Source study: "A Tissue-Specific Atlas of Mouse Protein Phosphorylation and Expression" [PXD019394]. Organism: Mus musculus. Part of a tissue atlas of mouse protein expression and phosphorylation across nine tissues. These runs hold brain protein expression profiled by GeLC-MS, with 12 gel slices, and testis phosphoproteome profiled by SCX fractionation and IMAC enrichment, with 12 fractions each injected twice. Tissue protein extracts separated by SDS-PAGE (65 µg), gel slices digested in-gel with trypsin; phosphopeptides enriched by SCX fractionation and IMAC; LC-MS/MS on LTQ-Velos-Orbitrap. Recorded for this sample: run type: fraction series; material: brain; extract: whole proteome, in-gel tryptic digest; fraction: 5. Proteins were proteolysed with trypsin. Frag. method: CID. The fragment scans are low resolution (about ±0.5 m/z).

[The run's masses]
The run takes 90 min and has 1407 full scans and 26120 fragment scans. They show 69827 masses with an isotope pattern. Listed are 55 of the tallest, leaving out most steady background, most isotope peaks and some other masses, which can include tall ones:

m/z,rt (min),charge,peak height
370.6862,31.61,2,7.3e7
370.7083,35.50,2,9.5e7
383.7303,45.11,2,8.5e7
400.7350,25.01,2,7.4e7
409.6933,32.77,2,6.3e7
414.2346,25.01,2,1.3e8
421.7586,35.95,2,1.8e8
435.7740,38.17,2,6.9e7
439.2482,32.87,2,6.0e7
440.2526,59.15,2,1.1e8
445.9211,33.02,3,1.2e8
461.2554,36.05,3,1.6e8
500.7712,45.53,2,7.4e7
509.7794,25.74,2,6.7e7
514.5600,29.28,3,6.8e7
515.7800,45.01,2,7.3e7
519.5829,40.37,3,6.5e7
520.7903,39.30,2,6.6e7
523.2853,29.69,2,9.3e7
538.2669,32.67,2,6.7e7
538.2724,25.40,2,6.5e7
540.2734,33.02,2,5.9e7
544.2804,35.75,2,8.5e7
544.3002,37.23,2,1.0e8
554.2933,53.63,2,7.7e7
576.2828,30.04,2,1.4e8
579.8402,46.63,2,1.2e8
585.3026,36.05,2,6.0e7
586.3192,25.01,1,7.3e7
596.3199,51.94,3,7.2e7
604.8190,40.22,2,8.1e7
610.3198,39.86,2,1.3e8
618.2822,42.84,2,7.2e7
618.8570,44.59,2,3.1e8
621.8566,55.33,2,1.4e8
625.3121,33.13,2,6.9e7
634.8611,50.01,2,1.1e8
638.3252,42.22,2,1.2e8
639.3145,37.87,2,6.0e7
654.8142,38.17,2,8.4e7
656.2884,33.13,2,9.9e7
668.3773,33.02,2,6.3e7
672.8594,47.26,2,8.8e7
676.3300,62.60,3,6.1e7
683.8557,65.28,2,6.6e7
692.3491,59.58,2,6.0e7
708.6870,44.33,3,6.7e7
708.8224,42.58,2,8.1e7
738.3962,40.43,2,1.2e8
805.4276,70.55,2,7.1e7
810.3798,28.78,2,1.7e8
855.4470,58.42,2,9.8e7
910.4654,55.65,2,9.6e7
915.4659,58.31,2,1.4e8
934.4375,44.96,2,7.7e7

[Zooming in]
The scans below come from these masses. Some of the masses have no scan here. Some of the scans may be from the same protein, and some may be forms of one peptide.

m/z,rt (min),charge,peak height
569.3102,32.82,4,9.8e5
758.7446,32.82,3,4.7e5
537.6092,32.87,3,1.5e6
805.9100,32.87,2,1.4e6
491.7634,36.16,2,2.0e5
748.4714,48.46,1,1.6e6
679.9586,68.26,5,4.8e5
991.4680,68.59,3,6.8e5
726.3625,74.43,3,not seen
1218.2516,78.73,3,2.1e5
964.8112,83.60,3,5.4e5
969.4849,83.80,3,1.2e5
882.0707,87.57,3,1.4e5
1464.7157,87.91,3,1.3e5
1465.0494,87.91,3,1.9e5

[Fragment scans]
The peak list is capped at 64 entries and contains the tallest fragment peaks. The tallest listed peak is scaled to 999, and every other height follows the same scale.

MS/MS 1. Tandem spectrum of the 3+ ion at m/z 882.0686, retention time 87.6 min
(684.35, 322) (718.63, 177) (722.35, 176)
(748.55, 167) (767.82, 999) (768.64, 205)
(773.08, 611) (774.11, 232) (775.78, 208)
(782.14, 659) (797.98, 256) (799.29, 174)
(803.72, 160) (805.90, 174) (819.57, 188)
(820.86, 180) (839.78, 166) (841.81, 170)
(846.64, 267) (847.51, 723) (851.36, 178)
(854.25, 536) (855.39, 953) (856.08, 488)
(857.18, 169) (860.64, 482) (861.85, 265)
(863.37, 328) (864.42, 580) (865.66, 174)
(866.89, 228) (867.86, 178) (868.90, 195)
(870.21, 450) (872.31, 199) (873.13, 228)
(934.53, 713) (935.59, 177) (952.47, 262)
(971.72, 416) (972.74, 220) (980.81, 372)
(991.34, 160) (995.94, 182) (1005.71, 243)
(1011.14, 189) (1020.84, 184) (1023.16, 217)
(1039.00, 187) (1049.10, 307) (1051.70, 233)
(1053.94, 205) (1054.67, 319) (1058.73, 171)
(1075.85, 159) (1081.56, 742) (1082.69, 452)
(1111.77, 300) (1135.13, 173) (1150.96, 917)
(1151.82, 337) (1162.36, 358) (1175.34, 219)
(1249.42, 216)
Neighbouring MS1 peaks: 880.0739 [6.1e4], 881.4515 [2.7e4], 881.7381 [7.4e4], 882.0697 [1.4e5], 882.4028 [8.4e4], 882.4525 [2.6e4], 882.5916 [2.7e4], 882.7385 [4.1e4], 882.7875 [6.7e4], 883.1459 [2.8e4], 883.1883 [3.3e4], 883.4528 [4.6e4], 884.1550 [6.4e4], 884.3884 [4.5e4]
Marked peaks: 684.35 = y(6); 847.51 = y(7) +Y; 934.53 = y(8) +S; 1081.56 = y(9) +F; 782.14 = b(13)^2; 855.39 = b(14)^2 +F; 980.81 = b(16)^2 +SY; 1111.77 = b(18)^2 +FD; 1162.36 = b(19)^2 +T; 1249.42 = b(21)^2 +SS; 935.59 = y(8) 13C; 1082.69 = y(9) 13C
Call: RESLFC[+57.0215]PDELDSLFSYFDTSSK picked at isotope +1, good
From: Arf-GAP with coiled-coil, ANK repeat and PH domain-containing protein (Acap2, A0A338P6P6)

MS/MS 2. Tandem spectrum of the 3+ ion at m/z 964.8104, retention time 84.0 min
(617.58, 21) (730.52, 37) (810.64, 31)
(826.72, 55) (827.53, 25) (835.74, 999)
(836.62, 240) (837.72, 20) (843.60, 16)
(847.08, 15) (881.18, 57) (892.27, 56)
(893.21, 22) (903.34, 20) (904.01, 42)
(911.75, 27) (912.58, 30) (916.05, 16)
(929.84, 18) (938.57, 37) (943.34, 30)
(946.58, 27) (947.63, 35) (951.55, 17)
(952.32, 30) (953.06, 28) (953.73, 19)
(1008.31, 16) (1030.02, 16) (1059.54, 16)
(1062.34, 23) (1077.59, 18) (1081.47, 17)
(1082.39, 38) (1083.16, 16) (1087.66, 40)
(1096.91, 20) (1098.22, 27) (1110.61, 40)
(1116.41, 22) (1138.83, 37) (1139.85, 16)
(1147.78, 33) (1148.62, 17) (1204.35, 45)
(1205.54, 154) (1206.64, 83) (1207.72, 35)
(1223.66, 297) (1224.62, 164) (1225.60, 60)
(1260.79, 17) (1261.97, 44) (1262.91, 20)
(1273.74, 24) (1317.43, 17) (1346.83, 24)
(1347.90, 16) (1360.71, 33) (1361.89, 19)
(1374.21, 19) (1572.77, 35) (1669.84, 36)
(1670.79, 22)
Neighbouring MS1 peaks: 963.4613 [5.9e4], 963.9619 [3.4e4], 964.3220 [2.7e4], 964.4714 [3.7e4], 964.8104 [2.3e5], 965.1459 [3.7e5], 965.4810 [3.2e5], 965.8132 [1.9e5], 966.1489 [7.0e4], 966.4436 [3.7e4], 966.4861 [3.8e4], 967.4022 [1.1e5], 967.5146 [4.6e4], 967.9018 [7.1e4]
Marked peaks: 730.52 = y(6); 843.60 = y(7) +I; 1087.66 = y(9) +DE; 1273.74 = y(11) +GE; 1360.71 = y(12) +S; 1572.77 = y(14) +PD; 1669.84 = y(15) +P; 835.74 = y(15)^2; 1147.78 = y(20)^2; 1204.35 = y(21)^2 +I; 1346.83 = y(24)^2 +GLD; 1110.61 = b(10); 1223.66 = b(11) +L; 810.64 = b(15)^2; 1205.54 = b(11)-H2O; 1206.64 = b(11)-H2O 13C; 1224.62 = b(11) 13C; 1361.89 = y(12) 13C; 1670.79 = y(15) 13C
Call: EAGLDITHIC[+57.0215]LPPDSGEDEIIDEILK, firm
From: Monofunctional C1-tetrahydrofolate synthase, mitochondrial (Mthfd1l, Q3V3R1)

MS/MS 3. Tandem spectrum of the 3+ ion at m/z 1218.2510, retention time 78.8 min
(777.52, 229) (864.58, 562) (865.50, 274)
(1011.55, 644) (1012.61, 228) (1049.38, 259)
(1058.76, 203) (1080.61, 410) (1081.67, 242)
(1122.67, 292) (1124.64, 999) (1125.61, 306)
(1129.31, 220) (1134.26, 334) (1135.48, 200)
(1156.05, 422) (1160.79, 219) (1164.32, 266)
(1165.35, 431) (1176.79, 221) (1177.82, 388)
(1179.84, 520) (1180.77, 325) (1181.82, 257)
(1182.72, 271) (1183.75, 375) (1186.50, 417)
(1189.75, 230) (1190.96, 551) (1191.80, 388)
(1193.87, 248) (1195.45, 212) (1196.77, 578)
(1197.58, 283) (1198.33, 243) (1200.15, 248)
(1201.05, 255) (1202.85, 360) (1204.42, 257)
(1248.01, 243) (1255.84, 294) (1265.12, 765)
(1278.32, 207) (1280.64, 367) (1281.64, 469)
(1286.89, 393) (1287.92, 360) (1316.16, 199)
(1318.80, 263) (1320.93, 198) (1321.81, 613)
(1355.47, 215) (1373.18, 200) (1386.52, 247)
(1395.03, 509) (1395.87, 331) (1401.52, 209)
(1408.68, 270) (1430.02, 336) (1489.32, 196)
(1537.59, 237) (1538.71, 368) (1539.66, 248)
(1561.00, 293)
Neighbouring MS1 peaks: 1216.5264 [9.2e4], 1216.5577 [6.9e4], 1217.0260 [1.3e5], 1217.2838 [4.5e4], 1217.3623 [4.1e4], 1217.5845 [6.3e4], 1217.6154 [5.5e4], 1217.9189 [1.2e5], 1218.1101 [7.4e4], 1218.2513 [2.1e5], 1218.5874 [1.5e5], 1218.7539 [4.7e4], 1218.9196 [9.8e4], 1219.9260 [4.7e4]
Marked peaks: 777.52 = y(6); 864.58 = y(7) +S; 1011.55 = y(8) +F; 1124.64 = y(9) +L; 1280.64 = y(11) +GV; 1408.68 = y(12) +Q; 1286.89 = y(22)^2; 1165.35 = y(31)^3; 1080.61 = b(11); 1122.67 = b(21)^2; 1186.50 = b(22)^2 +Q; 1395.03 = b(26)^2; 1538.71 = b(29)^2 +SSL; 1255.84 = b(24)-H2O^2; 865.50 = y(7) 13C; 1012.61 = y(8) 13C; 1081.67 = b(11) 13C; 1125.61 = y(9) 13C
Call: TGGMSVTPHVLPDDSQLDTYEQGVLFSSLC[+57.0215]LER picked at isotope +1, tentative; or TGGMSVTPHVLPDDSQ[+0.9840]LDTYEQGVLFSSLC[+57.0215]LER, tentative; or TGGMSVTPHVLPDDSQLDTYEQ[+0.9840]GVLFSSLC[+57.0215]LER, speculative
A deamidated peptide is hard to tell from a heavier isotope of the unmodified one.
From: Presequence protease, mitochondrial (Pitrm1, Q8K411)

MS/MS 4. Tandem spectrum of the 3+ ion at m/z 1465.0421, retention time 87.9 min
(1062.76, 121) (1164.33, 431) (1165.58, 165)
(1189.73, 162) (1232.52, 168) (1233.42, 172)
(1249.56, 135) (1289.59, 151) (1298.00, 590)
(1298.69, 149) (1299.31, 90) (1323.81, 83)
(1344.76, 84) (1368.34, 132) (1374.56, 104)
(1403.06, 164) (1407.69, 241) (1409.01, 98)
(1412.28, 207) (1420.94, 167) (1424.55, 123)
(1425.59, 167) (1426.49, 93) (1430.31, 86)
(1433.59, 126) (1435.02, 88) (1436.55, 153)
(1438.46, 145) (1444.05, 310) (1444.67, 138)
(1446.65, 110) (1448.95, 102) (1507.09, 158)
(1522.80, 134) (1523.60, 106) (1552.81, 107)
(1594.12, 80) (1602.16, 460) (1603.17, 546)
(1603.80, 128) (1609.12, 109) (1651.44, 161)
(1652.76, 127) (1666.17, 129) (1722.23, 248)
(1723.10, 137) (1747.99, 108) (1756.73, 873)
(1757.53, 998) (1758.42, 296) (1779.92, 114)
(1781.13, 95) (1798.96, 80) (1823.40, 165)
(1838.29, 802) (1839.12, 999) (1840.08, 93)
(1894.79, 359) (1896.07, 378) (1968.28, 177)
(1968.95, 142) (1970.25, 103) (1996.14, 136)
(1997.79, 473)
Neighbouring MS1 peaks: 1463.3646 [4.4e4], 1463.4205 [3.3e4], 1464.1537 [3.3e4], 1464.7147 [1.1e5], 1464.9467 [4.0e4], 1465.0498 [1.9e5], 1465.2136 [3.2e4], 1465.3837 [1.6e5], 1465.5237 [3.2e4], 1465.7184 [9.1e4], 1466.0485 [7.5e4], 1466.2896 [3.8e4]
Marked peaks: 1298.00 = y(22)^2; 1602.16 = y(28)^2; 1756.73 = y(31)^2 +PLV; 1838.29 = y(32)^2 +Y; 1374.56 = y(37)^3; 1189.73 = b(12); 1722.23 = b(32)^2; 1249.56 = y(21)^2 or b(25)-H2O^2; 1412.28 = b(27)^2 or y(38)^3
Call: ASIGAGFIYPLVGTMSTMPGLPTRPC[+57.0215]FYDIDLDTETEQ[+0.9840]VK picked at isotope +1, fair; or ASIGAGFIYPLVGTMSTMPGLPTRPC[+57.0215]FYDIDLDTETEQVK picked at isotope +2, speculative
A deamidated peptide is hard to tell from a heavier isotope of the unmodified one.
From: Monofunctional C1-tetrahydrofolate synthase, mitochondrial (Mthfd1l, Q3V3R1)

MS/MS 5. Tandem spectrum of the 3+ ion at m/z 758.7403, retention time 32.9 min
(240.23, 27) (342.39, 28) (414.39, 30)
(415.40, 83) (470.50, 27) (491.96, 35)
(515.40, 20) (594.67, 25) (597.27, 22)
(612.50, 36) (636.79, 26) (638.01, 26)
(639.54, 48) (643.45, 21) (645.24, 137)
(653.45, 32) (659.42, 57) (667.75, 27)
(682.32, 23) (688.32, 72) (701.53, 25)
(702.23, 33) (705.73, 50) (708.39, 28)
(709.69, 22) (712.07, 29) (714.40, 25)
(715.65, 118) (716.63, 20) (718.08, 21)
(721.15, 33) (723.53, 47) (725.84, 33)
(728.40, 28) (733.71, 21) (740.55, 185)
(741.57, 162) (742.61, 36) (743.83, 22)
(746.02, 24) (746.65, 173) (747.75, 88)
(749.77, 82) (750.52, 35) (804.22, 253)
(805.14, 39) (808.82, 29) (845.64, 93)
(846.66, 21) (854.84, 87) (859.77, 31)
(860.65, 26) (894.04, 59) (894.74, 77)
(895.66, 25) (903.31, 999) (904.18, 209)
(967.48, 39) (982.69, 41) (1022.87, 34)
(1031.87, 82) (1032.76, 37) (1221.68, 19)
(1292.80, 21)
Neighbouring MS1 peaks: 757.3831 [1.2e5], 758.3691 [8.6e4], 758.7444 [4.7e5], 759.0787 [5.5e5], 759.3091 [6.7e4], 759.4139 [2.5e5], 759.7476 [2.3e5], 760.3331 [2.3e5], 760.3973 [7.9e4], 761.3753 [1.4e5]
Marked peaks: 515.40 = y(4); 659.42 = y(6) +GS; 746.65 = y(7) +S; 845.64 = y(8) +V; 982.69 = y(9) +H; 712.07 = y(15)^2; 804.22 = y(17)^2 +PS; 854.84 = y(18)^2 +T; 903.31 = y(19)^2 +P; 645.24 = y(20)^3 +K; 1031.87 = y(21)^2 +E; 342.39 = b(3) +IVE; 470.50 = b(4) +K; 1221.68 = b(13); 1292.80 = b(14) +A; 715.65 = b(15)^2 +H; 747.75 = y(7) 13C; 846.66 = y(8) 13C
Call: IVEKPTPSGPSGAAHVSGSQIVR, firm
From: Presequence protease, mitochondrial (Pitrm1, Q8K411)

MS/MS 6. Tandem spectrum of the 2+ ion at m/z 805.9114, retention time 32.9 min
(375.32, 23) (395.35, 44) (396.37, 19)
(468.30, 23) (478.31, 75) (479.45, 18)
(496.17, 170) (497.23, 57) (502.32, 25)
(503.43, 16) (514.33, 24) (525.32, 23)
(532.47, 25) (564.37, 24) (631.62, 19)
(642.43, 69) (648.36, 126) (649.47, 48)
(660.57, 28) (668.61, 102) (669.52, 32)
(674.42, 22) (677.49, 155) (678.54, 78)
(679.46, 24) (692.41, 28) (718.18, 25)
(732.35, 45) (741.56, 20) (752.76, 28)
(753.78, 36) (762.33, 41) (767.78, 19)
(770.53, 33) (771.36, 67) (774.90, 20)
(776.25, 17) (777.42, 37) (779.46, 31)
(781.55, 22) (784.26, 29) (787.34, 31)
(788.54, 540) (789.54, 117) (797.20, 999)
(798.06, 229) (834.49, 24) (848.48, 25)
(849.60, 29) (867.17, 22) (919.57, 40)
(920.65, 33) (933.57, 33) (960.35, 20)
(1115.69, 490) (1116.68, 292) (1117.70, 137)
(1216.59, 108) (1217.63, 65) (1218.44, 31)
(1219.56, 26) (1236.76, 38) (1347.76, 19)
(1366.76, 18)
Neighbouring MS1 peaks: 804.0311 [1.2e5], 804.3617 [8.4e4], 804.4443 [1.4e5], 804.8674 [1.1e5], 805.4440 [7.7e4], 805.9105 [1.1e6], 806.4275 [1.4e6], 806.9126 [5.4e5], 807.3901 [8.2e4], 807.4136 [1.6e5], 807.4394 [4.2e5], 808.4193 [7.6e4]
Marked peaks: 375.32 = y(3) +EAR; 777.42 = y(7); 848.48 = y(8) +A; 919.57 = y(9) +A; 1115.69 = y(11) +PV; 1216.59 = y(12) +T; 677.49 = y(13)^2 +H; 770.53 = y(15)^2 +SV; 395.35 = b(4); 496.17 = b(5) +T; 692.41 = b(7) +PV; 834.49 = b(9) +AA; 933.57 = b(10) +V; 1236.76 = b(13) +TSD; 668.61 = y(13)-H2O^2; 478.31 = b(5)-H2O; 674.42 = b(7)-H2O; 1347.76 = b(14)-H2O; 468.30 = a(5); 797.20 = p-H2O^2; 479.45 = b(5)-H2O 13C; 497.23 = b(5) 13C; 1116.68 = y(11) 13C; 1217.63 = y(12) 13C
Call: ASVHTPVAAVTSDEAR, firm
From: Arf-GAP with coiled-coil, ANK repeat and PH domain-containing protein (Acap2, A0A338P6P6)

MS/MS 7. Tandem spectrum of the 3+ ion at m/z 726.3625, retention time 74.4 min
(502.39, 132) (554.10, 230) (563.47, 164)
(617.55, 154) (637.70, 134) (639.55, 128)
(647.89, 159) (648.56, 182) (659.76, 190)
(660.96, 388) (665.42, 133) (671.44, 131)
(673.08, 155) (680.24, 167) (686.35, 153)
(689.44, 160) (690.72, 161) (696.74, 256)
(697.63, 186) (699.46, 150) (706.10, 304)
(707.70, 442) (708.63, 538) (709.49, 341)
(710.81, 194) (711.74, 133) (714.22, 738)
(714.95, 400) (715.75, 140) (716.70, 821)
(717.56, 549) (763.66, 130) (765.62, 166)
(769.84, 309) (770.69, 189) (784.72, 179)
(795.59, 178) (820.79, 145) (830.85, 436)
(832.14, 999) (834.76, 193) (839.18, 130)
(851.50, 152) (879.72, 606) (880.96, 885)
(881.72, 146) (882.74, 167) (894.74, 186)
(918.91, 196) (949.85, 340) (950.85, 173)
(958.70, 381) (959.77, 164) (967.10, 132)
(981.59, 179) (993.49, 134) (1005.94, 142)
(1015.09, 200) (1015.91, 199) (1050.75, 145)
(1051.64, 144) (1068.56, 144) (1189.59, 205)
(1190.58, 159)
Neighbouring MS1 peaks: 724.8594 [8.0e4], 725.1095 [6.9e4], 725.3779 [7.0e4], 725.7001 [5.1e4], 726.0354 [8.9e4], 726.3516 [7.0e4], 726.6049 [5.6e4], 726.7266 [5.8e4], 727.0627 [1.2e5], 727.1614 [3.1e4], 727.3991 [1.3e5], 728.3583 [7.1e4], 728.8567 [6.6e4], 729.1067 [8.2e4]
Marked peaks: 879.72 = y(7); 993.49 = y(8) +N; 696.74 = y(12)^2; 834.76 = y(14)^2 +QF; 958.70 = y(16)^2 +TF; 706.10 = b(12)^2
Call: LFTFQFNN[+0.9840]LGNNDINYIK picked at isotope +1, speculative; or LFTFQFN[+0.9840]NLGNNDINYIK picked at isotope +1, speculative; or LFTFQFNNLGNNDINYIK picked at isotope +2, speculative; or LFTFQFNNLGN[+0.9840]NDINYIK picked at isotope +1, speculative
A deamidated peptide is hard to tell from a heavier isotope of the unmodified one.
From: Ubiquitin carboxyl-terminal hydrolase 15 (Usp15, Q8R5H1), if the peptide is right

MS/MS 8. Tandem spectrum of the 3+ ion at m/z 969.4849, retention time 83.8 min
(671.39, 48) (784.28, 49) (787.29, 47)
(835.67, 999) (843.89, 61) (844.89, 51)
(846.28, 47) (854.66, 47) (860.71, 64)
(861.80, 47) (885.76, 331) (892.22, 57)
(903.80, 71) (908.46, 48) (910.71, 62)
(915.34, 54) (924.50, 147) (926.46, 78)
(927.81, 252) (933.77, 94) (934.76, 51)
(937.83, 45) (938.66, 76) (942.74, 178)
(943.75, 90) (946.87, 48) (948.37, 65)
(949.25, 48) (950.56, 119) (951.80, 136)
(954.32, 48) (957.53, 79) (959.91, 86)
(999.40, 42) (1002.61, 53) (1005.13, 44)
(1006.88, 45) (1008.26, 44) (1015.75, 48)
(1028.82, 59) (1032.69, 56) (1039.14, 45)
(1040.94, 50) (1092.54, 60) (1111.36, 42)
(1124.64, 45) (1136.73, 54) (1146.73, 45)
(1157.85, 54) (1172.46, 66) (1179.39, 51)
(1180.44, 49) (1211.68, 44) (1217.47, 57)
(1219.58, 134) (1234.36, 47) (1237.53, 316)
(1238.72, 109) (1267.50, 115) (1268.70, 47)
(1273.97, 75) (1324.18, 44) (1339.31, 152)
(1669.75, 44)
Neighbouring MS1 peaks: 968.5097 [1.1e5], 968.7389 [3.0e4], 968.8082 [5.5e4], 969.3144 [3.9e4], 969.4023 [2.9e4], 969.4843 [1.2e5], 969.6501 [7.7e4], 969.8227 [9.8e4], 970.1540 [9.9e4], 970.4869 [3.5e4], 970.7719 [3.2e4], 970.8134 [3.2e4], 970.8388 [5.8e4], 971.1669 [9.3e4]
Marked peaks: 1273.97 = y(11); 787.29 = y(14)^2 +PDS; 835.67 = y(15)^2 +P; 892.22 = y(16)^2 +L; 950.56 = b(9); 1124.64 = b(10) +C[+71.0371]; 1237.53 = b(11) +L; 910.71 = b(17)^2; 1032.69 = b(19)^2 +DE; 1267.50 = b(23)^2; 1219.58 = b(11)-H2O; 1238.72 = b(11) 13C
Call: EAGLDITHIC[+71.0371]LPPDSGEDEIIDEILK, speculative
From: Monofunctional C1-tetrahydrofolate synthase, mitochondrial (Mthfd1l, Q3V3R1), if the peptide is right

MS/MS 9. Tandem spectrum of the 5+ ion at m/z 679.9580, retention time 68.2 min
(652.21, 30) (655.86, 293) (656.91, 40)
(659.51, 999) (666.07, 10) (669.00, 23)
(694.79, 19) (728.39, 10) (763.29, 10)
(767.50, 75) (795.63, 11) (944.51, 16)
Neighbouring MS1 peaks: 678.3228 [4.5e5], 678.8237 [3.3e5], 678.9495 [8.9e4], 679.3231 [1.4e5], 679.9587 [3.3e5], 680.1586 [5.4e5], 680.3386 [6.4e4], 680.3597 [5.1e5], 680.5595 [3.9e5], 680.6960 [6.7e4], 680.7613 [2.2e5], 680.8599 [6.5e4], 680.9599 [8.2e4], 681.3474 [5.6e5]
Marked peaks: no ion series assigned
Call: no peptide assigned

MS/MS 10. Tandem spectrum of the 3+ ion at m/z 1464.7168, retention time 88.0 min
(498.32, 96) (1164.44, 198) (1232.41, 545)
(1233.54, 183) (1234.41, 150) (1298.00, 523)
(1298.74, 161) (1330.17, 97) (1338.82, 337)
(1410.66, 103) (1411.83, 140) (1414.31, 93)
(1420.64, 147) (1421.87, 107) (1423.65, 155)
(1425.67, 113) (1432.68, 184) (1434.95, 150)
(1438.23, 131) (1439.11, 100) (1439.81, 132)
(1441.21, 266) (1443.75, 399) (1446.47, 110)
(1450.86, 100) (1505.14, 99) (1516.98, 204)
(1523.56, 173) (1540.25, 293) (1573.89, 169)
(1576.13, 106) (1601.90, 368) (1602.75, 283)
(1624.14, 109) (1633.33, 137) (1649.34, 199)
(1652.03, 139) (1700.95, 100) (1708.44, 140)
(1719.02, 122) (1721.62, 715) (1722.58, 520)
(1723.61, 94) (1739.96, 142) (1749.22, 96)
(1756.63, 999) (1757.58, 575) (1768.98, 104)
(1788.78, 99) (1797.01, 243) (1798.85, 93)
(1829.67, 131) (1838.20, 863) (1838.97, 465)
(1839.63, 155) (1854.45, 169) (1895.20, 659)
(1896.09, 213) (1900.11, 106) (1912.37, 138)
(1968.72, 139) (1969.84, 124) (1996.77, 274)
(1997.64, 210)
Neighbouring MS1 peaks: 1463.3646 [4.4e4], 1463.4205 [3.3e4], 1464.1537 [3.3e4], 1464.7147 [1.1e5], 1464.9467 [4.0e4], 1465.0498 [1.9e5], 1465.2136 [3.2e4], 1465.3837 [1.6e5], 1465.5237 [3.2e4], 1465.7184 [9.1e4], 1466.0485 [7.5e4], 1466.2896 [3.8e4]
Marked peaks: 1298.00 = y(22)^2; 1414.31 = y(24)^2 +TM; 1523.56 = y(26)^2 +MS; 1573.89 = y(27)^2 +T; 1601.90 = y(28)^2 +G; 1652.03 = y(29)^2 +V; 1708.44 = y(30)^2 +L; 1756.63 = y(31)^2 +P; 1838.20 = y(32)^2 +Y; 1895.20 = y(33)^2 +I; 1968.72 = y(34)^2 +F; 1996.77 = y(35)^2 +G; 1441.21 = y(39)^3; 1338.82 = b(26)^2; 1721.62 = b(32)^2; 1450.86 = a(15)
Call: ASIGAGFIYPLVGTMSTMPGLPTRPC[+57.0215]FYDIDLDTETEQ[+0.9840]VK, speculative
From: Monofunctional C1-tetrahydrofolate synthase, mitochondrial (Mthfd1l, Q3V3R1), if the peptide is right

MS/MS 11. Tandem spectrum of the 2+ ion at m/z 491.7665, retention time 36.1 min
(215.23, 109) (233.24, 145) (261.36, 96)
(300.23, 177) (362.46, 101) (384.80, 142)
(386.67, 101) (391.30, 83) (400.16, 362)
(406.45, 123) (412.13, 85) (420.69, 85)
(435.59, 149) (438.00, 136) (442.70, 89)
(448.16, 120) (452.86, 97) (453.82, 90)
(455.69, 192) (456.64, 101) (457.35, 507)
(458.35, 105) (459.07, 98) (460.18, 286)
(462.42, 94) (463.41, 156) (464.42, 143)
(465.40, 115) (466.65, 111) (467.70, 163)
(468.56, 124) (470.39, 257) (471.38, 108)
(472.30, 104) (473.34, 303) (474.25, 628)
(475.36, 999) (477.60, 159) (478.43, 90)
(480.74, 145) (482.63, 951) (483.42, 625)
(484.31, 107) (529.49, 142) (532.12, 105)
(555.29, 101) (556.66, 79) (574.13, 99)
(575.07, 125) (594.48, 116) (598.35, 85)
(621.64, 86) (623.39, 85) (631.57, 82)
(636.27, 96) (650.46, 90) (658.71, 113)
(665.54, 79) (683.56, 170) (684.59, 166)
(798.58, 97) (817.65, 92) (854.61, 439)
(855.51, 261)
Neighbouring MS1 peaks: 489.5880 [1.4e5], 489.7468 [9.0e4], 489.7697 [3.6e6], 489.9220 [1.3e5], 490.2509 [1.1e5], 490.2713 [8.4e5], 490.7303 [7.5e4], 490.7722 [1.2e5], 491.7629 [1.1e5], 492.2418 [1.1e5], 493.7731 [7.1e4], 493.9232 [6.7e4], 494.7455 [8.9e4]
Marked peaks: no ion series assigned
Call: unassigned

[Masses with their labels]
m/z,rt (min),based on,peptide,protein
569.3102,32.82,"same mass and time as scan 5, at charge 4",IVEKPTPSGPSGAAHVSGSQIVR,Pitrm1
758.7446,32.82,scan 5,IVEKPTPSGPSGAAHVSGSQIVR,Pitrm1
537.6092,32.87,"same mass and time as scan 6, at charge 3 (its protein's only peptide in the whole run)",ASVHTPVAAVTSDEAR,Acap2 (rests on one peptide)
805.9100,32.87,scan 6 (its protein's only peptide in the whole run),ASVHTPVAAVTSDEAR,Acap2 (rests on one peptide)
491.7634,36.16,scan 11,unknown,-
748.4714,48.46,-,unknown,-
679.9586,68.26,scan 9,unknown,-
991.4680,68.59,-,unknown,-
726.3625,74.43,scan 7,LFTFQFNN[+0.9840]LGNNDINYIK picked at isotope +1 (only a guess),"Usp15, if the peptide is right"
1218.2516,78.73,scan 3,TGGMSVTPHVLPDDSQLDTYEQGVLFSSLC[+57.0215]LER picked at isotope +1 (uncertain),Pitrm1
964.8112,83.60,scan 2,EAGLDITHIC[+57.0215]LPPDSGEDEIIDEILK,Mthfd1l
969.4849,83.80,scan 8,EAGLDITHIC[+71.0371]LPPDSGEDEIIDEILK (only a guess),"Mthfd1l, if the peptide is right"
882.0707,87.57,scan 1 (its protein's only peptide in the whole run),RESLFC[+57.0215]PDELDSLFSYFDTSSK picked at isotope +1,Acap2 (rests on one peptide)
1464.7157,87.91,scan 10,ASIGAGFIYPLVGTMSTMPGLPTRPC[+57.0215]FYDIDLDTETEQ[+0.9840]VK (only a guess),"Mthfd1l, if the peptide is right"
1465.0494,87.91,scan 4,ASIGAGFIYPLVGTMSTMPGLPTRPC[+57.0215]FYDIDLDTETEQ[+0.9840]VK picked at isotope +1 (uncertain),Mthfd1l

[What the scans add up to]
- Scans 1 and 6: 2 peptides of Arf-GAP with coiled-coil, ANK repeat and PH domain-containing protein (Acap2, A0A338P6P6). These scans cover residues 544-581 of its 805 residues.
- Scans 2 and 4: 2 peptides of Monofunctional C1-tetrahydrofolate synthase, mitochondrial (Mthfd1l, Q3V3R1). These scans cover residues 120-145 and 935-974 of its 977 residues. Scans 8 and 10 may belong here too.
- Scans 3 and 5: 2 peptides of Presequence protease, mitochondrial (Pitrm1, Q8K411). These scans cover residues 643-675 and 817-839 of its 1036 residues.